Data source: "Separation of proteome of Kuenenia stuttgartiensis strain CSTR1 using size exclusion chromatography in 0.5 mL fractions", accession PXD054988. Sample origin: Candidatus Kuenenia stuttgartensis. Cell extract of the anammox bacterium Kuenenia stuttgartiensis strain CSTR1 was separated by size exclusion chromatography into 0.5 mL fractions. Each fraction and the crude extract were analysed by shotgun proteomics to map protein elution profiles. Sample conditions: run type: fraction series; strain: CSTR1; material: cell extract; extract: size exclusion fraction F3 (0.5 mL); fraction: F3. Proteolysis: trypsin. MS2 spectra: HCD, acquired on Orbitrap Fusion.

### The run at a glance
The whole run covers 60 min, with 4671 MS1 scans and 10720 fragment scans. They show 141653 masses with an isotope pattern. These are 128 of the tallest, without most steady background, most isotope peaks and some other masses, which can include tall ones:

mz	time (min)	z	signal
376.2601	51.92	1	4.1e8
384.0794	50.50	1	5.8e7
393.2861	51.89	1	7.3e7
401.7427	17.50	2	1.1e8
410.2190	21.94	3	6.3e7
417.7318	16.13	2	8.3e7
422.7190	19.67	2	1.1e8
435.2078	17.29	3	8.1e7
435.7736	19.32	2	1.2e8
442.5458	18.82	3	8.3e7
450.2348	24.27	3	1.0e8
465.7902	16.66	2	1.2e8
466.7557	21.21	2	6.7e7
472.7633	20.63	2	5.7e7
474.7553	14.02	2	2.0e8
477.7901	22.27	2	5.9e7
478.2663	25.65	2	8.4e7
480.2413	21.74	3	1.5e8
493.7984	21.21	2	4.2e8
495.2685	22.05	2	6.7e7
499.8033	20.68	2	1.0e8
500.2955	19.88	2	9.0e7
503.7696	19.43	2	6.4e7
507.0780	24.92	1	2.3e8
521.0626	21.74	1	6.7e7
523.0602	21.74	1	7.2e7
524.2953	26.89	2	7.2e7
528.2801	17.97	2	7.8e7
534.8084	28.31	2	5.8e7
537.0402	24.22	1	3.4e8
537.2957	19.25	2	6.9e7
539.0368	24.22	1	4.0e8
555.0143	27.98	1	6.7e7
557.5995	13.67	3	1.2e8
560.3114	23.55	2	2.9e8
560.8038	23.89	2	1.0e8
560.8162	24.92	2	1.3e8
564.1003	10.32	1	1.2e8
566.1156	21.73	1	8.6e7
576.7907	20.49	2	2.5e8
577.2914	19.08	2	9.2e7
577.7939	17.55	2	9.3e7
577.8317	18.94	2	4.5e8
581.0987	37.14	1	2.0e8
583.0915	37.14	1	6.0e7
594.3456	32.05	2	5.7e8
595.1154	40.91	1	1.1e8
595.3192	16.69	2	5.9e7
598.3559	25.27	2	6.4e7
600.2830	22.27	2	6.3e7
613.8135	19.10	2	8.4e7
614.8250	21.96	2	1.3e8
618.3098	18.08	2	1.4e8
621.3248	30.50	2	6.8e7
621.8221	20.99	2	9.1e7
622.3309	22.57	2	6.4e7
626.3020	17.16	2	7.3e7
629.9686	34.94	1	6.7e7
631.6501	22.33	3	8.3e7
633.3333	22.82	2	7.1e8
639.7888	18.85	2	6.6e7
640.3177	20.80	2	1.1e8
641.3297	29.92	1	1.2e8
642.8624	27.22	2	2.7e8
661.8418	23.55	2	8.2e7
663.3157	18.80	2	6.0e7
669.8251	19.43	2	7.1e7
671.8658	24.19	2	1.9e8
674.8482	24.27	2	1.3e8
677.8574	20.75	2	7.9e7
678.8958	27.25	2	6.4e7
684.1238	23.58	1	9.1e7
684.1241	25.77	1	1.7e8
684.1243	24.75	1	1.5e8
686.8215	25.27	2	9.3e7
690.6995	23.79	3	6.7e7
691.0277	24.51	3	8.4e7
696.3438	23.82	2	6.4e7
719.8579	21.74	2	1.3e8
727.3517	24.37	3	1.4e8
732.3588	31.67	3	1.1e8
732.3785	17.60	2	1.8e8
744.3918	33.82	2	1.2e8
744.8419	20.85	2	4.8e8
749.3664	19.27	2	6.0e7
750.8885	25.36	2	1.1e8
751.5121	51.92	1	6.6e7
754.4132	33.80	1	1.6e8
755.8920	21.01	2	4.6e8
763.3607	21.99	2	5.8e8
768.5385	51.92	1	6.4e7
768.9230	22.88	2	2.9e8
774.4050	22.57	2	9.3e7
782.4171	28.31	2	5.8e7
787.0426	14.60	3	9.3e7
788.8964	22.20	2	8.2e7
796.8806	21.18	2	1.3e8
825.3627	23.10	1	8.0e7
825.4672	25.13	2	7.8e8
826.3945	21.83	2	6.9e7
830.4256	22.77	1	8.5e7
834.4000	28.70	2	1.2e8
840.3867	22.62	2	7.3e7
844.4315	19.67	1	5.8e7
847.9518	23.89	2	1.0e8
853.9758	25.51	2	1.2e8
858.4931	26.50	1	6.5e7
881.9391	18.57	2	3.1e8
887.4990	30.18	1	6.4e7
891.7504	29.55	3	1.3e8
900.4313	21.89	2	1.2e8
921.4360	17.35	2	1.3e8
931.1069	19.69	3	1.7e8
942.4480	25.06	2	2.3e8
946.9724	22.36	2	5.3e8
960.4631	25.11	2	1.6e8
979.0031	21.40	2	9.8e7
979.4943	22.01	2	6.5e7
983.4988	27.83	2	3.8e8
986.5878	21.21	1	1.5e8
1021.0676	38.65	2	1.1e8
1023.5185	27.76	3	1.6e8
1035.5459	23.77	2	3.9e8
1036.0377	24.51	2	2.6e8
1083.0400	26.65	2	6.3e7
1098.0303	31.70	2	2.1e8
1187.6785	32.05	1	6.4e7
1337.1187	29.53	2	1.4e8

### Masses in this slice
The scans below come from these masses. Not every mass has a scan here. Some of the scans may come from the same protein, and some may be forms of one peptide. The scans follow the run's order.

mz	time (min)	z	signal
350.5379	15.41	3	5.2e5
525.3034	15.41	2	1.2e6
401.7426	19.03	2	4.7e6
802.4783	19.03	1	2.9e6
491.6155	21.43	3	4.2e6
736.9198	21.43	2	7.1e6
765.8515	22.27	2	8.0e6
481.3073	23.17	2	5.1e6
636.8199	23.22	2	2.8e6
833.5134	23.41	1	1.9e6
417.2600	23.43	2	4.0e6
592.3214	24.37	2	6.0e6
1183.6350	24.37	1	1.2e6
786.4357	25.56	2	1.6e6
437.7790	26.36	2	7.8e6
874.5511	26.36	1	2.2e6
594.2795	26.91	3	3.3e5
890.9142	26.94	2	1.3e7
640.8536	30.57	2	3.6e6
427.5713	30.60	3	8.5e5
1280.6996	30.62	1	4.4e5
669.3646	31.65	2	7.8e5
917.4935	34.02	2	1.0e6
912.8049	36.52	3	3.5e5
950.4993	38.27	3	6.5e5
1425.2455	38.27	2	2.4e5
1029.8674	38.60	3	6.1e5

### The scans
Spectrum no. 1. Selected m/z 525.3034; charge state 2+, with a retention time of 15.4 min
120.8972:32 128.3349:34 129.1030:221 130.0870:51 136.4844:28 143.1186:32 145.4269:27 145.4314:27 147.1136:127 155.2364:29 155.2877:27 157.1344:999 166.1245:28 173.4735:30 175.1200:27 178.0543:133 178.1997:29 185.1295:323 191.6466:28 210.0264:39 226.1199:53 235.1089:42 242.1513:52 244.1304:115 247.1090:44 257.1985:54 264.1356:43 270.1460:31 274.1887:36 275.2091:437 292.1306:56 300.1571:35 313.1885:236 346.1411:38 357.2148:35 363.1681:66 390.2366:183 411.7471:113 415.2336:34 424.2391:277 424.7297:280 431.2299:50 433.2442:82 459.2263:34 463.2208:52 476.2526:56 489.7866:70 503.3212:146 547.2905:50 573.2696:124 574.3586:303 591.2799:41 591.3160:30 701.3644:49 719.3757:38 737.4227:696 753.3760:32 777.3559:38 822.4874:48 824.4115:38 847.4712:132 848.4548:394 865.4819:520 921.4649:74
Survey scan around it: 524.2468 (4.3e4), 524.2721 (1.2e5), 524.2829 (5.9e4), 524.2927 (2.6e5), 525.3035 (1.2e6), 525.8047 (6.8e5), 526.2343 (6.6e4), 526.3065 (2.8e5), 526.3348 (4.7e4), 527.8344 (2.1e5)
Proposed peptide: AIQYAIDKK - high, 99%
Protein: Isocitrate dehydrogenase [NADP] (icdA, Q1Q2X7, Kuenenia stuttgartiensis)
Matched peaks:
120.8972 32 none
128.3349 34 none
129.1030 221 y1-H2O
130.0870 51 y1-NH3
136.4844 28 none
143.1186 32 none
145.4269 27 none
145.4314 27 none
147.1136 127 y1
155.2364 29 none
155.2877 27 none
157.1344 999 a2
166.1245 28 none
173.4735 30 none
175.1200 27 none
178.0543 133 none
178.1997 29 none
185.1295 323 b2
191.6466 28 none
210.0264 39 none
226.1199 53 none
235.1089 42 int YA
242.1513 52 int IQ
244.1304 115 int DK
247.1090 44 none
257.1985 54 y2-H2O
264.1356 43 int QY-CO
270.1460 31 none
274.1887 36 none
275.2091 437 y2
292.1306 56 int QY
300.1571 35 int AID
313.1885 236 b3
346.1411 38 none
357.2148 35 int IDK
363.1681 66 int QYA
390.2366 183 y3
411.7471 113 none
415.2336 34 none
424.2391 277 y7-H2O^2
424.7297 280 y7-NH3^2
431.2299 50 none
433.2442 82 y7^2
459.2263 34 b4-NH3
463.2208 52 int YAID
476.2526 56 b4
489.7866 70 y8^2
503.3212 146 y4
547.2905 50 b5
573.2696 124 none
574.3586 303 y5
591.2799 41 none
591.3160 30 none
701.3644 49 none
719.3757 38 none
737.4227 696 y6
753.3760 32 none
777.3559 38 none
822.4874 48 none
824.4115 38 none
847.4712 132 y7-H2O
848.4548 394 y7-NH3
865.4819 520 y7
921.4649 74 none

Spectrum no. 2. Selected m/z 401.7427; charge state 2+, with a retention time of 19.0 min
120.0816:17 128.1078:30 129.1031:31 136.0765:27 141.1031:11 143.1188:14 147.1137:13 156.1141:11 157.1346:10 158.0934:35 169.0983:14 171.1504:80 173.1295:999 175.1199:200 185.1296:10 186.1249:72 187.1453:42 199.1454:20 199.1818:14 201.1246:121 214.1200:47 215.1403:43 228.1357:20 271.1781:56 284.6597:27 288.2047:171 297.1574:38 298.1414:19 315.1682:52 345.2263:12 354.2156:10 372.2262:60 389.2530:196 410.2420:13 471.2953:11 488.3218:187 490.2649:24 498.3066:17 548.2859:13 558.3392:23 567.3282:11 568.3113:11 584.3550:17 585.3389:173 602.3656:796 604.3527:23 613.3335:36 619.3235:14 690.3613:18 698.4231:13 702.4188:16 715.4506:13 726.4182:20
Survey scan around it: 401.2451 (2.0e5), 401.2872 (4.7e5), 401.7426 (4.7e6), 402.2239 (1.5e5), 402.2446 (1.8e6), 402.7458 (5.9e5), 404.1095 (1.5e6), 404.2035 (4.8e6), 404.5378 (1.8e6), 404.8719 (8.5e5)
Proposed peptide: SLNVTLR - high, 98%
Protein: Isocitrate dehydrogenase [NADP] (icdA, Q1Q2X7, Kuenenia stuttgartiensis)
Matched peaks:
120.0816 17 none
128.1078 30 none
129.1031 31 none
136.0765 27 none
141.1031 11 none
143.1188 14 none
147.1137 13 none
156.1141 11 none
157.1346 10 none
158.0934 35 y1-NH3
169.0983 14 none
171.1504 80 none
173.1295 999 a2
175.1199 200 y1
185.1296 10 none
186.1249 72 int NV-CO
187.1453 42 int TL-CO
199.1454 20 none
199.1818 14 none
201.1246 121 b2
214.1200 47 int NV
215.1403 43 int TL
228.1357 20 int LN
271.1781 56 y2-NH3
284.6597 27 none
288.2047 171 y2
297.1574 38 b3-H2O
298.1414 19 b3-NH3
315.1682 52 b3
345.2263 12 none
354.2156 10 none
372.2262 60 y3-NH3
389.2530 196 y3
410.2420 13 none
471.2953 11 y4-NH3
488.3218 187 y4
490.2649 24 none
498.3066 17 none
548.2859 13 none
558.3392 23 none
567.3282 11 none
568.3113 11 none
584.3550 17 y5-H2O
585.3389 173 y5-NH3
602.3656 796 y5
604.3527 23 none
613.3335 36 none
619.3235 14 none
690.3613 18 none
698.4231 13 y6-NH3
702.4188 16 none
715.4506 13 y6
726.4182 20 none

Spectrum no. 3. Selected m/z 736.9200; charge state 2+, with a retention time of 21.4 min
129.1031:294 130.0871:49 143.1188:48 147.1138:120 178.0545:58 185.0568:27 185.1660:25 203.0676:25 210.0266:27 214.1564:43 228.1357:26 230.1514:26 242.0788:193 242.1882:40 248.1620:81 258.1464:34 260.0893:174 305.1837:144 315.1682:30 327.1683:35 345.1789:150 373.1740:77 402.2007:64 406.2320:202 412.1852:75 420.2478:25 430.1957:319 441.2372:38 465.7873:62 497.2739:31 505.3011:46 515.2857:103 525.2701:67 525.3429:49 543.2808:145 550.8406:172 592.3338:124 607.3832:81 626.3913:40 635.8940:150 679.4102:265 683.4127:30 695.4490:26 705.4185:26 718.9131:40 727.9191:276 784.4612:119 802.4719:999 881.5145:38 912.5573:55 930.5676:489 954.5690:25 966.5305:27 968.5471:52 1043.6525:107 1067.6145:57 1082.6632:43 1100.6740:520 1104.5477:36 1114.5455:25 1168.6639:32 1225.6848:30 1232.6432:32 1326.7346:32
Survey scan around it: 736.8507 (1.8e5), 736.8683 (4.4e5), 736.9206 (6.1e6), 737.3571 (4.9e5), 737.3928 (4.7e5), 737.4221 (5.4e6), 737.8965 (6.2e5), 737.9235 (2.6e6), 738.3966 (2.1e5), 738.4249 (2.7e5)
Proposed peptide: DSGIGIKPISVTGTK - high, 99%
Protein: Isocitrate dehydrogenase [NADP] (icdA, Q1Q2X7, Kuenenia stuttgartiensis)
Matched peaks:
129.1031 294 y1-H2O
130.0871 49 y1-NH3
143.1188 48 none
147.1138 120 y1
178.0545 58 none
185.0568 27 b2-H2O
185.1660 25 none
203.0676 25 b2
210.0266 27 none
214.1564 43 none
228.1357 26 int GIG
230.1514 26 y2-H2O
242.0788 193 b3-H2O
242.1882 40 int IK
248.1620 81 y2
258.1464 34 int SGI
260.0893 174 b3
305.1837 144 y3
315.1682 30 int SGIG
327.1683 35 none
345.1789 150 a4
373.1740 77 b4
402.2007 64 a5
406.2320 202 y4
412.1852 75 b5-H2O
420.2478 25 none
430.1957 319 b5
441.2372 38 none
465.7873 62 y9^2
497.2739 31 none
505.3011 46 y5
515.2857 103 a6
525.2701 67 b6-H2O
525.3429 49 none
543.2808 145 b6
550.8406 172 y11^2
592.3338 124 y6
607.3832 81 y12^2
626.3913 40 none
635.8940 150 y13^2
679.4102 265 y14^2
683.4127 30 none
695.4490 26 none
705.4185 26 y7
718.9131 40 none
727.9191 276 parent-H2O^2
784.4612 119 y8-H2O
802.4719 999 y8
881.5145 38 b9
912.5573 55 y9-H2O
930.5676 489 y9
954.5690 25 none
966.5305 27 none
968.5471 52 b10
1043.6525 107 y10
1067.6145 57 b11
1082.6632 43 y11-H2O
1100.6740 520 y11
1104.5477 36 none
1114.5455 25 none
1168.6639 32 b12
1225.6848 30 b13
1232.6432 32 none
1326.7346 32 b14

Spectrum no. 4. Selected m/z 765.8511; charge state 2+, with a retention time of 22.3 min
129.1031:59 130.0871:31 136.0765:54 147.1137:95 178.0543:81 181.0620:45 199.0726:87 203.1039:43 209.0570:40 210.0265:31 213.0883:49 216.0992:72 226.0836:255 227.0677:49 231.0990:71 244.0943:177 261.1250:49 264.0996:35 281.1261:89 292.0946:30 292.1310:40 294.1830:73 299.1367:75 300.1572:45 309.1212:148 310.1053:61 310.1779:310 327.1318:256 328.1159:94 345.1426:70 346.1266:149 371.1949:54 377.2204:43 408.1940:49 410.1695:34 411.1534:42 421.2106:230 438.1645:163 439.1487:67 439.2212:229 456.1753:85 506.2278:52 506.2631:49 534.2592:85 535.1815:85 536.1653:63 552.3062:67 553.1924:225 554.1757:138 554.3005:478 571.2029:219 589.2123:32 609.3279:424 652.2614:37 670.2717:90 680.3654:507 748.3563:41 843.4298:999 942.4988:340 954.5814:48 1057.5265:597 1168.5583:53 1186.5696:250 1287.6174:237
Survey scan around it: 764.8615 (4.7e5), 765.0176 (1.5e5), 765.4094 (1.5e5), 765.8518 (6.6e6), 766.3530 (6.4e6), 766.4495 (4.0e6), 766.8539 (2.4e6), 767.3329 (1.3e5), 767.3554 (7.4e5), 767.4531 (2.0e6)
Proposed peptide: ENTEDVYAGIEYK - high, 99%
Protein: Isocitrate dehydrogenase [NADP] (icdA, Q1Q2X7, Kuenenia stuttgartiensis)
Matched peaks:
129.1031 59 y1-H2O
130.0871 31 y1-NH3
136.0765 54 Imm-Y
147.1137 95 y1
178.0543 81 none
181.0620 45 none
199.0726 87 none
203.1039 43 int TE-CO
209.0570 40 none
210.0265 31 none
213.0883 49 int TE-H2O
216.0992 72 a2
226.0836 255 b2-H2O
227.0677 49 b2-NH3
231.0990 71 int TE
244.0943 177 b2
261.1250 49 none
264.0996 35 none
281.1261 89 none
292.0946 30 none
292.1310 40 int YAG
294.1830 73 none
299.1367 75 none
300.1572 45 int GIE
309.1212 148 none
310.1053 61 none
310.1779 310 y2
327.1318 256 b3-H2O
328.1159 94 b3-NH3
345.1426 70 b3
346.1266 149 int TED
371.1949 54 int AGIE
377.2204 43 none
408.1940 49 none
410.1695 34 none
411.1534 42 none
421.2106 230 y3-H2O
438.1645 163 none
439.1487 67 none
439.2212 229 y3
456.1753 85 b4-H2O
506.2278 52 none
506.2631 49 none
534.2592 85 none
535.1815 85 none
536.1653 63 none
552.3062 67 y4
553.1924 225 none
554.1757 138 none
554.3005 478 none
571.2029 219 b5-H2O
589.2123 32 b5
609.3279 424 y5
652.2614 37 none
670.2717 90 b6-H2O
680.3654 507 y6
748.3563 41 none
843.4298 999 y7
942.4988 340 y8
954.5814 48 none
1057.5265 597 y9
1168.5583 53 y10-H2O
1186.5696 250 y10
1287.6174 237 y11

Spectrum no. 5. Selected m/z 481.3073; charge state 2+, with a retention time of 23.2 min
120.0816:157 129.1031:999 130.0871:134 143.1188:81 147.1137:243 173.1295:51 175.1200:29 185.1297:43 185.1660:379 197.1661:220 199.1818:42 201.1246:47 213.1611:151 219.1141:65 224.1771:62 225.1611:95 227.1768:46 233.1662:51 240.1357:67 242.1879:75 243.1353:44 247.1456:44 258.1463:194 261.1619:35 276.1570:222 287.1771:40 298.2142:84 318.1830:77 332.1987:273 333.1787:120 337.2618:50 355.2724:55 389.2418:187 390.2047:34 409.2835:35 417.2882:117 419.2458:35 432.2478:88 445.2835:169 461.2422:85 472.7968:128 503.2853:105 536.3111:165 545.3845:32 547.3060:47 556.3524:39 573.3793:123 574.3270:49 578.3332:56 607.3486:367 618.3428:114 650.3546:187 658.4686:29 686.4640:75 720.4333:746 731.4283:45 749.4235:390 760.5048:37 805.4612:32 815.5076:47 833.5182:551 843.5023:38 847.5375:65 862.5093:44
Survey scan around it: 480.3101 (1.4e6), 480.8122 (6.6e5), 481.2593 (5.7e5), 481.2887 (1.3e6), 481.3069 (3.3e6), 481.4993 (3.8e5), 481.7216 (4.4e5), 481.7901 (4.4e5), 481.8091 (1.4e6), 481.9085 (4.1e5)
Proposed peptide: KLIAFIEK - high, 99%
Protein: Isocitrate dehydrogenase [NADP] (icdA, Q1Q2X7, Kuenenia stuttgartiensis)
Matched peaks:
120.0816 157 Imm-F
129.1031 999 y1-H2O
130.0871 134 y1-NH3
143.1188 81 none
147.1137 243 y1
173.1295 51 none
175.1200 29 none
185.1297 43 int IA
185.1660 379 none
197.1661 220 none
199.1818 42 int LI-CO
201.1246 47 none
213.1611 151 none
219.1141 65 int AF
224.1771 62 b2-H2O
225.1611 95 b2-NH3
227.1768 46 int LI
233.1662 51 int FI-CO
240.1357 67 none
242.1879 75 b2
243.1353 44 int IE
247.1456 44 none
258.1463 194 y2-H2O
261.1619 35 int FI
276.1570 222 y2
287.1771 40 none
298.2142 84 int LIA
318.1830 77 none
332.1987 273 int IAF
333.1787 120 none
337.2618 50 b3-H2O
355.2724 55 b3
389.2418 187 y3
390.2047 34 int FIE
409.2835 35 b4-NH3
417.2882 117 none
419.2458 35 none
432.2478 88 none
445.2835 169 int LIAF
461.2422 85 int AFIE
472.7968 128 parent-NH3^2
503.2853 105 none
536.3111 165 y4
545.3845 32 a5
547.3060 47 none
556.3524 39 b5-NH3
573.3793 123 b5
574.3270 49 none
578.3332 56 none
607.3486 367 y5
618.3428 114 none
650.3546 187 none
658.4686 29 a6
686.4640 75 b6
720.4333 746 y6
731.4283 45 none
749.4235 390 none
760.5048 37 none
805.4612 32 none
815.5076 47 b7
833.5182 551 y7
843.5023 38 none
847.5375 65 none
862.5093 44 none
Probable co-eluting peptide: VIVFAVGEK, charge 2, m/z 481.29; its peaks: b2 213.1611, y3 333.1787, y4 432.2478, y5 503.2853, y6 650.3546, y7 749.4235, y8 862.5093

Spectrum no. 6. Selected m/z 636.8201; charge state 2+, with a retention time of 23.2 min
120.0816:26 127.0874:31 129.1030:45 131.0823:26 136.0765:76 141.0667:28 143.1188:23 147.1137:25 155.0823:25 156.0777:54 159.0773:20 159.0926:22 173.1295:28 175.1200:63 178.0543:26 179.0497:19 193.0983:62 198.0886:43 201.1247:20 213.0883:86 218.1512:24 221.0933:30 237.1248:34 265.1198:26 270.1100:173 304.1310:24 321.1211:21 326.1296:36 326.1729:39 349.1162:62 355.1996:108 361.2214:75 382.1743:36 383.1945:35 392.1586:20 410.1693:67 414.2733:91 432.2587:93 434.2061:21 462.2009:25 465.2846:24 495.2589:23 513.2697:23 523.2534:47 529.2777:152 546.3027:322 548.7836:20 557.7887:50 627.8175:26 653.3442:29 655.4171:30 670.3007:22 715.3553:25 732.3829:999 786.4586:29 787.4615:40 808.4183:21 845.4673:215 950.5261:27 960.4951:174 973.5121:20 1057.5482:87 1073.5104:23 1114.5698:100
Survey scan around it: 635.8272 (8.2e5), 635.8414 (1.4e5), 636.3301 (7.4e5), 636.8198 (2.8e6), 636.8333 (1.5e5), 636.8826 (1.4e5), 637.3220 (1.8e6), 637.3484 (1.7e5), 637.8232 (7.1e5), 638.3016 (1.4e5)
Proposed peptide: GTGPDIWNASVR - high, 99%
Protein: Isocitrate dehydrogenase [NADP] (icdA, Q1Q2X7, Kuenenia stuttgartiensis)
Matched peaks:
120.0816 26 none
127.0874 31 int GP-CO
129.1030 45 none
131.0823 26 a2
136.0765 76 none
141.0667 28 b2-H2O
143.1188 23 none
147.1137 25 none
155.0823 25 int GP
156.0777 54 none
159.0773 20 b2
159.0926 22 Imm-W
173.1295 28 none
175.1200 63 y1
178.0543 26 none
179.0497 19 none
193.0983 62 none
198.0886 43 b3-H2O
201.1247 20 none
213.0883 86 int PD
218.1512 24 none
221.0933 30 none
237.1248 34 none
265.1198 26 none
270.1100 173 int GPD
304.1310 24 none
321.1211 21 none
326.1296 36 none
326.1729 39 int PDI
349.1162 62 none
355.1996 108 none
361.2214 75 y3
382.1743 36 none
383.1945 35 int GPDI
392.1586 20 none
410.1693 67 b5-H2O
414.2733 91 none
432.2587 93 y4
434.2061 21 none
462.2009 25 none
465.2846 24 none
495.2589 23 none
513.2697 23 none
523.2534 47 b6-H2O
529.2777 152 y9^2
546.3027 322 y5
548.7836 20 y10-H2O^2
557.7887 50 y10^2
627.8175 26 parent-H2O^2
653.3442 29 none
655.4171 30 none
670.3007 22 none
715.3553 25 y6-NH3
732.3829 999 y6
786.4586 29 none
787.4615 40 none
808.4183 21 none
845.4673 215 y7
950.5261 27 none
960.4951 174 y8
973.5121 20 none
1057.5482 87 y9
1073.5104 23 none
1114.5698 100 y10

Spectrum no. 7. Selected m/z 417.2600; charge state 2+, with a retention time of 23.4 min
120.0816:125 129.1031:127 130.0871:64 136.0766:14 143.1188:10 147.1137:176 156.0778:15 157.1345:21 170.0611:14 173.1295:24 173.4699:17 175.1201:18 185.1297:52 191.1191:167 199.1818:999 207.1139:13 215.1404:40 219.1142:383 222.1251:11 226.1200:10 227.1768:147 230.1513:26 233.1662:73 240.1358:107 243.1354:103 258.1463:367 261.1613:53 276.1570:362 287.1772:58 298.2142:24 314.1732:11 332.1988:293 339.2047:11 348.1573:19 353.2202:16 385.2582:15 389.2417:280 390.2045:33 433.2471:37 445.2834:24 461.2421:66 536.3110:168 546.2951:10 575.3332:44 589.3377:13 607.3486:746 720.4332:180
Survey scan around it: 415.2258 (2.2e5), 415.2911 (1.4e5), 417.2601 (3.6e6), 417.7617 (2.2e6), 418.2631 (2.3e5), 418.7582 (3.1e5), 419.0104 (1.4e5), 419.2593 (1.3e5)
Compared with scan 5, the neutral mass is about 128.09 Da lighter. The peaks in common include scan 5's y1, y2, y3, y4, y5 and y6. Shifted by that mass: that scan's b3 to 227.1768 (b2 here), b5 to 445.2834 (b4 here).
Proposed peptide: LIAFIEK - high, 99%
Protein: Isocitrate dehydrogenase [NADP] (icdA, Q1Q2X7, Kuenenia stuttgartiensis)
Matched peaks:
120.0816 125 Imm-F
129.1031 127 y1-H2O
130.0871 64 y1-NH3
136.0766 14 none
143.1188 10 none
147.1137 176 y1
156.0778 15 none
157.1345 21 int IA-CO
170.0611 14 none
173.1295 24 none
173.4699 17 none
175.1201 18 none
185.1297 52 int IA
191.1191 167 int AF-CO
199.1818 999 a2
207.1139 13 none
215.1404 40 int IE-CO
219.1142 383 int AF
222.1251 11 none
226.1200 10 none
227.1768 147 b2
230.1513 26 none
233.1662 73 int FI-CO
240.1358 107 none
243.1354 103 int IE
258.1463 367 y2-H2O
261.1613 53 int FI
276.1570 362 y2
287.1772 58 none
298.2142 24 b3
314.1732 11 none
332.1988 293 int IAF
339.2047 11 none
348.1573 19 none
353.2202 16 none
385.2582 15 none
389.2417 280 y3
390.2045 33 int FIE
433.2471 37 none
445.2834 24 b4
461.2421 66 int AFIE
536.3110 168 y4
546.2951 10 none
575.3332 44 none
589.3377 13 y5-H2O
607.3486 746 y5
720.4332 180 y6

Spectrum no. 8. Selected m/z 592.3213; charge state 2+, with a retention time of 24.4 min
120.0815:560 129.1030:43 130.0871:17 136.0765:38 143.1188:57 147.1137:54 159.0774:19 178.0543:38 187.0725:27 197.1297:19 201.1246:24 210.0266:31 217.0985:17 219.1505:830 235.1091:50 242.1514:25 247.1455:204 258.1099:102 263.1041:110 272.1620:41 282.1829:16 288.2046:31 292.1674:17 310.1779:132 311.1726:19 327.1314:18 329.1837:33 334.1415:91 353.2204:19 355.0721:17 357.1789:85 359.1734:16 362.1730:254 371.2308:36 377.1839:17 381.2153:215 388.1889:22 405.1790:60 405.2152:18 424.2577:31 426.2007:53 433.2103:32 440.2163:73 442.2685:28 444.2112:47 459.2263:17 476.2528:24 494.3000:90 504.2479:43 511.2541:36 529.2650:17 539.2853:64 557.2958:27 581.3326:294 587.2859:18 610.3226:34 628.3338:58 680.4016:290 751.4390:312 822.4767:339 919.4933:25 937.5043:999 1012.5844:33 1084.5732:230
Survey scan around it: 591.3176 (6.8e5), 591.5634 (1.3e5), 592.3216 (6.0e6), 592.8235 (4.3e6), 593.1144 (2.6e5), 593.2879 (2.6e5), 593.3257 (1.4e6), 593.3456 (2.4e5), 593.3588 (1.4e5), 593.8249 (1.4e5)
Proposed peptide: VFDAAVSIAYK - high, 99%
Protein: Isocitrate dehydrogenase [NADP] (icdA, Q1Q2X7, Kuenenia stuttgartiensis)
Matched peaks:
120.0815 560 Imm-F
129.1030 43 y1-H2O
130.0871 17 y1-NH3
136.0765 38 Imm-Y
143.1188 57 none
147.1137 54 y1
159.0774 19 int DA-CO
178.0543 38 none
187.0725 27 int DA
197.1297 19 none
201.1246 24 int SI
210.0266 31 none
217.0985 17 none
219.1505 830 a2
235.1091 50 int AY
242.1514 25 int AAV
247.1455 204 b2
258.1099 102 int DAA
263.1041 110 int FD
272.1620 41 int SIA
282.1829 16 none
288.2046 31 none
292.1674 17 y2-H2O
310.1779 132 y2
311.1726 19 none
327.1314 18 none
329.1837 33 int AAVS
334.1415 91 int FDA
353.2204 19 none
355.0721 17 none
357.1789 85 int DAAV
359.1734 16 none
362.1730 254 b3
371.2308 36 int AVSI
377.1839 17 none
381.2153 215 y3
388.1889 22 none
405.1790 60 int FDAA
405.2152 18 a4
424.2577 31 none
426.2007 53 none
433.2103 32 b4
440.2163 73 none
442.2685 28 none
444.2112 47 none
459.2263 17 none
476.2528 24 a5
494.3000 90 y4
504.2479 43 b5
511.2541 36 none
529.2650 17 none
539.2853 64 none
557.2958 27 none
581.3326 294 y5
587.2859 18 none
610.3226 34 none
628.3338 58 none
680.4016 290 y6
751.4390 312 y7
822.4767 339 y8
919.4933 25 y9-H2O
937.5043 999 y9
1012.5844 33 none
1084.5732 230 y10

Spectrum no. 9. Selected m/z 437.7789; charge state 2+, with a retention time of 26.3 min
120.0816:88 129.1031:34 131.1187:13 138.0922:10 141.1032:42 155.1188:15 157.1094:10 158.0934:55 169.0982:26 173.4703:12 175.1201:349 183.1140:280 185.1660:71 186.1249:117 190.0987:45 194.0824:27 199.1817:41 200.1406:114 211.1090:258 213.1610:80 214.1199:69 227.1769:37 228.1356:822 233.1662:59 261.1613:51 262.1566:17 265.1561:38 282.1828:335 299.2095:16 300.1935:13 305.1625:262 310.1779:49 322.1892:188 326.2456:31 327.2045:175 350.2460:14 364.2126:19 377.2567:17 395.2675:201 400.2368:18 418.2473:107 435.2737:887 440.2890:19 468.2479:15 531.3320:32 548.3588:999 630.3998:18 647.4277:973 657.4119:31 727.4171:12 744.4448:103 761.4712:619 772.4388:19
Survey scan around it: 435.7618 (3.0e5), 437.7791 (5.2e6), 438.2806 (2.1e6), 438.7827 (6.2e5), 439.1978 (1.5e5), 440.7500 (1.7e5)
Proposed peptide: LNVIIFR - high, 99%
Protein: Isocitrate dehydrogenase [NADP] (icdA, Q1Q2X7, Kuenenia stuttgartiensis)
Matched peaks:
120.0816 88 Imm-F
129.1031 34 none
131.1187 13 none
138.0922 10 none
141.1032 42 none
155.1188 15 none
157.1094 10 y1-H2O
158.0934 55 y1-NH3
169.0982 26 none
173.4703 12 none
175.1201 349 y1
183.1140 280 none
185.1660 71 int VI-CO
186.1249 117 int NV-CO
190.0987 45 none
194.0824 27 none
199.1817 41 int II-CO
200.1406 114 a2
211.1090 258 b2-NH3
213.1610 80 int VI
214.1199 69 int NV
227.1769 37 int II
228.1356 822 b2
233.1662 59 int IF-CO
261.1613 51 int IF
262.1566 17 none
265.1561 38 none
282.1828 335 none
299.2095 16 a3
300.1935 13 none
305.1625 262 y2-NH3
310.1779 49 b3-NH3
322.1892 188 y2
326.2456 31 int VII
327.2045 175 b3
350.2460 14 none
364.2126 19 none
377.2567 17 none
395.2675 201 none
400.2368 18 none
418.2473 107 y3-NH3
435.2737 887 y3
440.2890 19 b4
468.2479 15 none
531.3320 32 y4-NH3
548.3588 999 y4
630.3998 18 y5-NH3
647.4277 973 y5
657.4119 31 none
727.4171 12 none
744.4448 103 y6-NH3
761.4712 619 y6
772.4388 19 none

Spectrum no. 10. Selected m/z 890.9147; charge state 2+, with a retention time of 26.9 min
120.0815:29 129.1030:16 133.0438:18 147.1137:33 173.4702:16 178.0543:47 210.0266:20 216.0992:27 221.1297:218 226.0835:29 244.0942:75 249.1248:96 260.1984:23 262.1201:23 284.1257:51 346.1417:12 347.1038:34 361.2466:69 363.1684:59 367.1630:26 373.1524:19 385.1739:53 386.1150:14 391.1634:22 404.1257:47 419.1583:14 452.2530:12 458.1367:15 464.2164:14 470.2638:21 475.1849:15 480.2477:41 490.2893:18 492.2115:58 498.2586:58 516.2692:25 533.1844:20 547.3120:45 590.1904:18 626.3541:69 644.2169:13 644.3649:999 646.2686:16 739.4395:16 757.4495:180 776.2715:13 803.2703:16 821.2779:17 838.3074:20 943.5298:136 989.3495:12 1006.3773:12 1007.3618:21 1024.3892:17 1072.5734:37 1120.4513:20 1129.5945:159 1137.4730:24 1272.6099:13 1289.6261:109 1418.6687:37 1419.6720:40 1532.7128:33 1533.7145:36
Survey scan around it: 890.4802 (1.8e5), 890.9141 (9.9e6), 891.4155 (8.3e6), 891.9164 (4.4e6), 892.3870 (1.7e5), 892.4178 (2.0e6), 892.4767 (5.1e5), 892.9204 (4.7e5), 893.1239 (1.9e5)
Proposed peptide: TFNEC(+57.02)GEWLPGETLK - high, 99%
Protein: Isocitrate dehydrogenase [NADP] (icdA, Q1Q2X7, Kuenenia stuttgartiensis)
Matched peaks:
120.0815 29 Imm-F
129.1030 16 y1-H2O
133.0438 18 Imm-C(cam)
147.1137 33 y1
173.4702 16 none
178.0543 47 none
210.0266 20 none
216.0992 27 int NE-CO
221.1297 218 a2
226.0835 29 int NE-H2O
244.0942 75 int NE
249.1248 96 b2
260.1984 23 y2
262.1201 23 int FN
284.1257 51 int PGE
346.1417 12 b3-NH3
347.1038 34 int EC(+57.02)G
361.2466 69 y3
363.1684 59 b3
367.1630 26 none
373.1524 19 int GEW
385.1739 53 int PGET
386.1150 14 int NEC(+57.02)-H2O
391.1634 22 int FNE
404.1257 47 int NEC(+57.02)
419.1583 14 none
452.2530 12 none
458.1367 15 none
464.2164 14 a4
470.2638 21 none
475.1849 15 b4-NH3
480.2477 41 none
490.2893 18 y4
492.2115 58 b4
498.2586 58 int PGETL
516.2692 25 none
533.1844 20 int C(+57.02)GEW
547.3120 45 y5
590.1904 18 none
626.3541 69 y6-H2O
644.2169 13 none
644.3649 999 y6
646.2686 16 none
739.4395 16 y7-H2O
757.4495 180 y7
776.2715 13 none
803.2703 16 none
821.2779 17 b7-NH3
838.3074 20 b7
943.5298 136 y8
989.3495 12 none
1006.3773 12 b8-H2O
1007.3618 21 b8-NH3
1024.3892 17 b8
1072.5734 37 y9
1120.4513 20 b9-NH3
1129.5945 159 y10
1137.4730 24 b9
1272.6099 13 y11-NH3
1289.6261 109 y11
1418.6687 37 y12
1419.6720 40 y12 iso1
1532.7128 33 y13
1533.7145 36 y13 iso1

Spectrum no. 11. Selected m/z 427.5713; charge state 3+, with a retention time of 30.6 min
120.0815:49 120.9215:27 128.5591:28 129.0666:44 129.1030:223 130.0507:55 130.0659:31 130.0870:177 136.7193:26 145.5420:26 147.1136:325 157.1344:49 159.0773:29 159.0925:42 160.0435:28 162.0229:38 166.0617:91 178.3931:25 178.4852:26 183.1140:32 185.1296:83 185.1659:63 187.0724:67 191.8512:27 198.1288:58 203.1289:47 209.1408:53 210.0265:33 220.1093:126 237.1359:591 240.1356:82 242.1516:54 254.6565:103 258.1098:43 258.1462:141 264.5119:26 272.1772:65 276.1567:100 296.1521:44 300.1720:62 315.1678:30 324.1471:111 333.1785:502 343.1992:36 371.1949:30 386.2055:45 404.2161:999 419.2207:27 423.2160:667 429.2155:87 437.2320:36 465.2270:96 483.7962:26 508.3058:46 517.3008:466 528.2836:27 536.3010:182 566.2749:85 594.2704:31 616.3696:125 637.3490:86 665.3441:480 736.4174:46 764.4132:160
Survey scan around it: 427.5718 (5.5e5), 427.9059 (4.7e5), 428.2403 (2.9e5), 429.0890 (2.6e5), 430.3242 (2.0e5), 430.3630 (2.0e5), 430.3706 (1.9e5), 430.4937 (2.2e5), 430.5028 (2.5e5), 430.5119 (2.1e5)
Proposed peptide: VHWLEVLAGEK - high, 99%
Protein: Isocitrate dehydrogenase [NADP] (icdA, Q1Q2X7, Kuenenia stuttgartiensis)
Matched peaks:
120.0815 49 none
120.9215 27 none
128.5591 28 none
129.0666 44 int AG
129.1030 223 y1-H2O
130.0507 55 none
130.0659 31 none
130.0870 177 y1-NH3
136.7193 26 none
145.5420 26 none
147.1136 325 y1
157.1344 49 int LA-CO
159.0773 29 int GE-CO
159.0925 42 Imm-W
160.0435 28 none
162.0229 38 none
166.0617 91 none
178.3931 25 none
178.4852 26 none
183.1140 32 none
185.1296 83 int LA
185.1659 63 none
187.0724 67 int GE
191.8512 27 none
198.1288 58 none
203.1289 47 none
209.1408 53 a2
210.0265 33 none
220.1093 126 none
237.1359 591 b2
240.1356 82 none
242.1516 54 int LAG
254.6565 103 none
258.1098 43 int AGE
258.1462 141 y2-H2O
264.5119 26 none
272.1772 65 none
276.1567 100 y2
296.1521 44 int HW-CO
300.1720 62 y6-NH3^2
315.1678 30 y3-H2O
324.1471 111 int HW
333.1785 502 y3
343.1992 36 none
371.1949 30 int LAGE
386.2055 45 y4-H2O
404.2161 999 y4
419.2207 27 none
423.2160 667 b3
429.2155 87 int WLE
437.2320 36 int HWL
465.2270 96 none
483.7962 26 none
508.3058 46 a4
517.3008 466 y5
528.2836 27 int WLEV
536.3010 182 b4
566.2749 85 int HWLE
594.2704 31 none
616.3696 125 y6
637.3490 86 a5
665.3441 480 b5
736.4174 46 a6
764.4132 160 b6

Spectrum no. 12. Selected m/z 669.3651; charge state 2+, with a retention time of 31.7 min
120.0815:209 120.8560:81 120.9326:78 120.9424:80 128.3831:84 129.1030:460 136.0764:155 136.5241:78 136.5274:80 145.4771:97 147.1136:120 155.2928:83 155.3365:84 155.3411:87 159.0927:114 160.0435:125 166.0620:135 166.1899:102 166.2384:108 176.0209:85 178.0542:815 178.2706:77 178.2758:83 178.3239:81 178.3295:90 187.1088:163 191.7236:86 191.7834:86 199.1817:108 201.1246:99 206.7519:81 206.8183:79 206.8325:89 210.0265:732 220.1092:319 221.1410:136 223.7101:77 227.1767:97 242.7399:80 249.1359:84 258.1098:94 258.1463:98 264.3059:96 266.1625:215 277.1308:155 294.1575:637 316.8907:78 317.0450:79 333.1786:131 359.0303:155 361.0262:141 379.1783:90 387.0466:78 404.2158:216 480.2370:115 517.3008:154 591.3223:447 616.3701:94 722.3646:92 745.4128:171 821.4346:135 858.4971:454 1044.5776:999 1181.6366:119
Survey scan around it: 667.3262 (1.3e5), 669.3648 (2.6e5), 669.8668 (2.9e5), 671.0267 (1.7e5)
Relative to scan 11, this peptide measures about 57.02 Da heavier. Shared peaks include scan 11's y1, y3, y4, y5 and y6. Shifted by that mass: that scan's b2 to 294.1575, b3 to 480.2370, b5 to 722.3646, b6 to 821.4346.
Proposed peptide: (+57.02)-VHWLEVLAGEK - medium, 80%
Protein: Isocitrate dehydrogenase [NADP] (icdA, Q1Q2X7, Kuenenia stuttgartiensis), if the peptide is right
Matched peaks:
120.0815 209 none
120.8560 81 none
120.9326 78 none
120.9424 80 none
128.3831 84 none
129.1030 460 a1
136.0764 155 none
136.5241 78 none
136.5274 80 none
145.4771 97 none
147.1136 120 y1
155.2928 83 none
155.3365 84 none
155.3411 87 none
159.0927 114 Imm-W
160.0435 125 none
166.0620 135 none
166.1899 102 none
166.2384 108 none
176.0209 85 none
178.0542 815 none
178.2706 77 none
178.2758 83 none
178.3239 81 none
178.3295 90 none
187.1088 163 none
191.7236 86 none
191.7834 86 none
199.1817 108 none
201.1246 99 none
206.7519 81 none
206.8183 79 none
206.8325 89 none
210.0265 732 none
220.1092 319 none
221.1410 136 none
223.7101 77 none
227.1767 97 none
242.7399 80 none
249.1359 84 none
258.1098 94 int AGE
258.1463 98 y2-H2O
264.3059 96 none
266.1625 215 a2
277.1308 155 none
294.1575 637 b2
316.8907 78 none
317.0450 79 none
333.1786 131 y3
359.0303 155 none
361.0262 141 none
379.1783 90 none
387.0466 78 none
404.2158 216 y4
480.2370 115 b3
517.3008 154 y5
591.3223 447 y10^2
616.3701 94 y6
722.3646 92 b5
745.4128 171 y7
821.4346 135 b6
858.4971 454 y8
1044.5776 999 y9
1181.6366 119 y10

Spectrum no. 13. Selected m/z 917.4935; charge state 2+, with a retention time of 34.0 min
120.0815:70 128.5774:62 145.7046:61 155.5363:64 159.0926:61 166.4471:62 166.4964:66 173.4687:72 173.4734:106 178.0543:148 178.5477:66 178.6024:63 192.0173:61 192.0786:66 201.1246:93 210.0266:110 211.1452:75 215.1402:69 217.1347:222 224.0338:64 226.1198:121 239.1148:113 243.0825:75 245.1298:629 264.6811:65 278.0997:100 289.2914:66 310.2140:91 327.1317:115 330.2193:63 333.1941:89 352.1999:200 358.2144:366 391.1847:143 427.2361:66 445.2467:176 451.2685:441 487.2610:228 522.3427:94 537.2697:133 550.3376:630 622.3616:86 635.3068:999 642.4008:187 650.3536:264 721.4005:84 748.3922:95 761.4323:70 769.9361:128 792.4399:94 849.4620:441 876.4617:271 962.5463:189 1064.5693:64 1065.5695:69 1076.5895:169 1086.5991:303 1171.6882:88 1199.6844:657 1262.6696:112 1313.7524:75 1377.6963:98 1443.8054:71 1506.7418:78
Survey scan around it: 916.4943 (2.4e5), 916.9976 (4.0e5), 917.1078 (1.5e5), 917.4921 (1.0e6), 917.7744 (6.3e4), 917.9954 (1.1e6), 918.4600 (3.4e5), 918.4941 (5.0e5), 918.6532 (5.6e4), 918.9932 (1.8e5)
Proposed peptide: THLVVPNDPIIPFISGD - high, 99%
Protein: Isocitrate dehydrogenase [NADP] (icdA, Q1Q2X7, Kuenenia stuttgartiensis)
Matched peaks:
120.0815 70 Imm-F
128.5774 62 none
145.7046 61 none
155.5363 64 none
159.0926 61 none
166.4471 62 none
166.4964 66 none
173.4687 72 none
173.4734 106 none
178.0543 148 none
178.5477 66 none
178.6024 63 none
192.0173 61 none
192.0786 66 none
201.1246 93 int IS
210.0266 110 none
211.1452 75 int PI
215.1402 69 none
217.1347 222 int PF-CO
224.0338 64 none
226.1198 121 none
239.1148 113 b2
243.0825 75 none
245.1298 629 int PF
264.6811 65 none
278.0997 100 y3
289.2914 66 none
310.2140 91 none
327.1317 115 int PND
330.2193 63 none
333.1941 89 none
352.1999 200 b3
358.2144 366 int IPF
391.1847 143 y4
427.2361 66 none
445.2467 176 int PFIS
451.2685 441 b4
487.2610 228 b9^2
522.3427 94 a5
537.2697 133 int PNDPI
550.3376 630 b5
622.3616 86 none
635.3068 999 y6
642.4008 187 none
650.3536 264 int PNDPII
721.4005 84 none
748.3922 95 y7
761.4323 70 b7
769.9361 128 none
792.4399 94 none
849.4620 441 none
876.4617 271 b8
962.5463 189 none
1064.5693 64 none
1065.5695 69 none
1076.5895 169 none
1086.5991 303 b10
1171.6882 88 a11
1199.6844 657 b11
1262.6696 112 none
1313.7524 75 none
1377.6963 98 none
1443.8054 71 b13
1506.7418 78 none

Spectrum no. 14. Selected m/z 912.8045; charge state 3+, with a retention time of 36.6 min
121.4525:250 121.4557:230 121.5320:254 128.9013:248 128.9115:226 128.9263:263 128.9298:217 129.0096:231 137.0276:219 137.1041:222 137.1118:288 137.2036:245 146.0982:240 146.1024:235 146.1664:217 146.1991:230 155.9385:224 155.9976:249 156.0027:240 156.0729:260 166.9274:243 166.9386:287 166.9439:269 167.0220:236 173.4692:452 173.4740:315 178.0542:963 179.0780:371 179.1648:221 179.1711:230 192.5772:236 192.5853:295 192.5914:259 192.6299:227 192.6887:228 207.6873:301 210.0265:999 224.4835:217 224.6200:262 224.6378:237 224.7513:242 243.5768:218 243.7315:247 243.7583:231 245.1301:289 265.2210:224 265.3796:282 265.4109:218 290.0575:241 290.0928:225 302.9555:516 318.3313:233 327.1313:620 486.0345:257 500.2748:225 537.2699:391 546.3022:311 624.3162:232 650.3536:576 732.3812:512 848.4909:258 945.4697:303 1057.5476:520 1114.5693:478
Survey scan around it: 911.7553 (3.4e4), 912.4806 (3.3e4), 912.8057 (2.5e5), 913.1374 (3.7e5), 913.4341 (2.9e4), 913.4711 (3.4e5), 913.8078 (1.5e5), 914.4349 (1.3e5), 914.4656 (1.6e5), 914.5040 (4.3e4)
Against scan 6, this peptide measures about 1463.77 Da heavier. Shared peaks include scan 6's y5, y6, y9 and y10.
Proposed peptide: VVPNDPIIPFISGDGTGPDIWNASVR - low, 60%
Protein: Isocitrate dehydrogenase [NADP] (icdA, Q1Q2X7, Kuenenia stuttgartiensis), if the peptide is right
Matched peaks:
121.4525 250 none
121.4557 230 none
121.5320 254 none
128.9013 248 none
128.9115 226 none
128.9263 263 none
128.9298 217 none
129.0096 231 none
137.0276 219 none
137.1041 222 none
137.1118 288 none
137.2036 245 none
146.0982 240 none
146.1024 235 none
146.1664 217 none
146.1991 230 none
155.9385 224 none
155.9976 249 none
156.0027 240 none
156.0729 260 none
166.9274 243 none
166.9386 287 none
166.9439 269 none
167.0220 236 none
173.4692 452 none
173.4740 315 none
178.0542 963 none
179.0780 371 none
179.1648 221 none
179.1711 230 none
192.5772 236 none
192.5853 295 none
192.5914 259 none
192.6299 227 none
192.6887 228 none
207.6873 301 none
210.0265 999 none
224.4835 217 none
224.6200 262 none
224.6378 237 none
224.7513 242 none
243.5768 218 none
243.7315 247 none
243.7583 231 none
245.1301 289 none
265.2210 224 none
265.3796 282 none
265.4109 218 none
290.0575 241 none
290.0928 225 none
302.9555 516 none
318.3313 233 none
327.1313 620 none
486.0345 257 none
500.2748 225 none
537.2699 391 none
546.3022 311 y5
624.3162 232 none
650.3536 576 none
732.3812 512 y6
848.4909 258 b8
945.4697 303 none
1057.5476 520 y9
1114.5693 478 y10

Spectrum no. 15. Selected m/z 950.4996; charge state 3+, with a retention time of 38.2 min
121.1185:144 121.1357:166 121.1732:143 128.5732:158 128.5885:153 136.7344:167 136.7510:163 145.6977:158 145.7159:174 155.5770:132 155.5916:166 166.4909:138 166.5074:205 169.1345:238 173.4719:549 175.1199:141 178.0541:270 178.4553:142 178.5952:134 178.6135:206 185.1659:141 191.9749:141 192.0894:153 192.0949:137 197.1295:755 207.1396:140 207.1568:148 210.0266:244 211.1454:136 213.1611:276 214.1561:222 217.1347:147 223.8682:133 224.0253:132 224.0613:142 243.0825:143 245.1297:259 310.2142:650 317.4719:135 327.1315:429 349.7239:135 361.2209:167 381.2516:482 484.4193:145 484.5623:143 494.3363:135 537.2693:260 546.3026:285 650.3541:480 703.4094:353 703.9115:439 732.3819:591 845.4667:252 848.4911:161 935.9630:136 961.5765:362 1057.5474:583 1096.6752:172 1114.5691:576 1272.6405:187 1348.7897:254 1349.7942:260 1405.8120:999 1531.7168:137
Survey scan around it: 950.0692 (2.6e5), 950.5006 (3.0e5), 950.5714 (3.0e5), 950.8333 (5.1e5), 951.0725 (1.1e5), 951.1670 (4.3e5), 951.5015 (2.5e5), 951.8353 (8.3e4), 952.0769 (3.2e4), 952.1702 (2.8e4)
Relative to scan 6, the neutral mass is about 1576.85 Da heavier. Shared peaks include that scan's y1, y3, y5, y6, y7, y9 and y10.
Proposed peptide: LVVPNDPIIPFISGDGTGPDIWNASVR - high, 99%
Protein: Isocitrate dehydrogenase [NADP] (icdA, Q1Q2X7, Kuenenia stuttgartiensis)
Matched peaks:
121.1185 144 none
121.1357 166 none
121.1732 143 none
128.5732 158 none
128.5885 153 none
136.7344 167 none
136.7510 163 none
145.6977 158 none
145.7159 174 none
155.5770 132 none
155.5916 166 none
166.4909 138 none
166.5074 205 none
169.1345 238 none
173.4719 549 none
175.1199 141 y1
178.0541 270 none
178.4553 142 none
178.5952 134 none
178.6135 206 none
185.1659 141 a2
191.9749 141 none
192.0894 153 none
192.0949 137 none
197.1295 755 none
207.1396 140 none
207.1568 148 none
210.0266 244 none
211.1454 136 none
213.1611 276 b2
214.1561 222 none
217.1347 147 none
223.8682 133 none
224.0253 132 none
224.0613 142 none
243.0825 143 none
245.1297 259 none
310.2142 650 none
317.4719 135 none
327.1315 429 int PND
349.7239 135 none
361.2209 167 y3
381.2516 482 none
484.4193 145 none
484.5623 143 none
494.3363 135 none
537.2693 260 int PNDPI
546.3026 285 y5
650.3541 480 int PNDPII
703.4094 353 none
703.9115 439 none
732.3819 591 y6
845.4667 252 y7
848.4911 161 b8
935.9630 136 y18-H2O^2
961.5765 362 b9
1057.5474 583 y9
1096.6752 172 none
1114.5691 576 y10
1272.6405 187 y12
1348.7897 254 none
1349.7942 260 none
1405.8120 999 b13
1531.7168 137 y15

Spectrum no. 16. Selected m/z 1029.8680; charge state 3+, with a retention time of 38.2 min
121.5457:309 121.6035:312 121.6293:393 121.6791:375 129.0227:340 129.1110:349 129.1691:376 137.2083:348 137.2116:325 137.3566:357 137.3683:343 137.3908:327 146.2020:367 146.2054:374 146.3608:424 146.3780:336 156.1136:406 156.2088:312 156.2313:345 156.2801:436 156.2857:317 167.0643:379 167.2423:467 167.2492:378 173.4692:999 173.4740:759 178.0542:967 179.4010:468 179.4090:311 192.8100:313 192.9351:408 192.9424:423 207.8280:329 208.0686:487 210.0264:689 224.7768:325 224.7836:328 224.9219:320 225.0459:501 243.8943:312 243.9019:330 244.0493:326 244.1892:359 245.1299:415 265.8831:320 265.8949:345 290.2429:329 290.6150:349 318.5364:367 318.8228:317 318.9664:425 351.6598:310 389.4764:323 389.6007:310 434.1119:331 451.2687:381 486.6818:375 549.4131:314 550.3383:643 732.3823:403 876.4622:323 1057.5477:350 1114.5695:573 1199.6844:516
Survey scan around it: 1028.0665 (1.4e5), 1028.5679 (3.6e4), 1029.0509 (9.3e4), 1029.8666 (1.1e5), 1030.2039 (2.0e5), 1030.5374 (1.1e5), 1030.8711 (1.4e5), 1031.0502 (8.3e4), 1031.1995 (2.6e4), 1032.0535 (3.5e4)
Relative to scan 15, this peptide measures about 238.11 Da heavier. Recurring here: scan 15's y6, y9 and y10. Shifted by that mass: that scan's b2 to 451.2687 (b4 here), b9 to 1199.6844 (b11 here).
Proposed peptide: THLVVPNDPIIPFISGDGTGPDIWNASVR - fairly high, 90%
Protein: Isocitrate dehydrogenase [NADP] (icdA, Q1Q2X7, Kuenenia stuttgartiensis)
Matched peaks:
121.5457 309 none
121.6035 312 none
121.6293 393 none
121.6791 375 none
129.0227 340 none
129.1110 349 none
129.1691 376 none
137.2083 348 none
137.2116 325 none
137.3566 357 none
137.3683 343 none
137.3908 327 none
146.2020 367 none
146.2054 374 none
146.3608 424 none
146.3780 336 none
156.1136 406 none
156.2088 312 none
156.2313 345 none
156.2801 436 none
156.2857 317 none
167.0643 379 none
167.2423 467 none
167.2492 378 none
173.4692 999 none
173.4740 759 none
178.0542 967 none
179.4010 468 none
179.4090 311 none
192.8100 313 none
192.9351 408 none
192.9424 423 none
207.8280 329 none
208.0686 487 none
210.0264 689 none
224.7768 325 none
224.7836 328 none
224.9219 320 none
225.0459 501 none
243.8943 312 none
243.9019 330 none
244.0493 326 none
244.1892 359 none
245.1299 415 none
265.8831 320 none
265.8949 345 none
290.2429 329 none
290.6150 349 none
318.5364 367 none
318.8228 317 none
318.9664 425 none
351.6598 310 none
389.4764 323 none
389.6007 310 none
434.1119 331 none
451.2687 381 b4
486.6818 375 none
549.4131 314 none
550.3383 643 b5
732.3823 403 y6
876.4622 323 b8
1057.5477 350 y9
1114.5695 573 y10
1199.6844 516 b11

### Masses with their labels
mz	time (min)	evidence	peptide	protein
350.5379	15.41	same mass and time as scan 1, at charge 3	AIQYAIDKK	icdA
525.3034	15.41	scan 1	AIQYAIDKK	icdA
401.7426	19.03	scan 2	SLNVTLR	icdA
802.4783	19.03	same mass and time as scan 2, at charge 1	SLNVTLR	icdA
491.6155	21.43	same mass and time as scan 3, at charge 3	DSGIGIKPISVTGTK	icdA
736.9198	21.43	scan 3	DSGIGIKPISVTGTK	icdA
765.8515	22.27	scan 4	ENTEDVYAGIEYK	icdA
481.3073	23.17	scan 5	KLIAFIEK	icdA
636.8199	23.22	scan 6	GTGPDIWNASVR	icdA
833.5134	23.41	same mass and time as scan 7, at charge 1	LIAFIEK	icdA
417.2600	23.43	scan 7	LIAFIEK	icdA
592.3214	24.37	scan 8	VFDAAVSIAYK	icdA
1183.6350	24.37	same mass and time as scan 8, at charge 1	VFDAAVSIAYK	icdA
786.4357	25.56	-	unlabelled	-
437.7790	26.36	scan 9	LNVIIFR	icdA
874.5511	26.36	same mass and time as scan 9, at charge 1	LNVIIFR	icdA
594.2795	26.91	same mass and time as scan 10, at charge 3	TFNEC(+57.02)GEWLPGETLK	icdA
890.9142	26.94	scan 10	TFNEC(+57.02)GEWLPGETLK	icdA
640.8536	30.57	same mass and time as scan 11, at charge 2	VHWLEVLAGEK	icdA
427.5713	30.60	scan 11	VHWLEVLAGEK	icdA
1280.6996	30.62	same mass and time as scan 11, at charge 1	VHWLEVLAGEK	icdA
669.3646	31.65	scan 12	(+57.02)-VHWLEVLAGEK (uncertain)	icdA, if the peptide is right
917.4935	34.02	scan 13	THLVVPNDPIIPFISGD	icdA
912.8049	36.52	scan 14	VVPNDPIIPFISGDGTGPDIWNASVR (uncertain)	icdA, if the peptide is right
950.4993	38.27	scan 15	LVVPNDPIIPFISGDGTGPDIWNASVR	icdA
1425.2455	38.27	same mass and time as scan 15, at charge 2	LVVPNDPIIPFISGDGTGPDIWNASVR	icdA
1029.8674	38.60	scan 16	THLVVPNDPIIPFISGDGTGPDIWNASVR	icdA

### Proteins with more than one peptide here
- Scans 1, 2, 3, 4, 5, 6, 7, 8, 9, 10, 11, 13, 15 and 16: 14 peptides of Isocitrate dehydrogenase [NADP] (icdA, Q1Q2X7, Kuenenia stuttgartiensis). These scans cover residues 29-68, 73-98, 121-127, 155-174, 182-189, 198-212 and 218-226 of its 423 residues. Scans 12 and 14 may belong here too.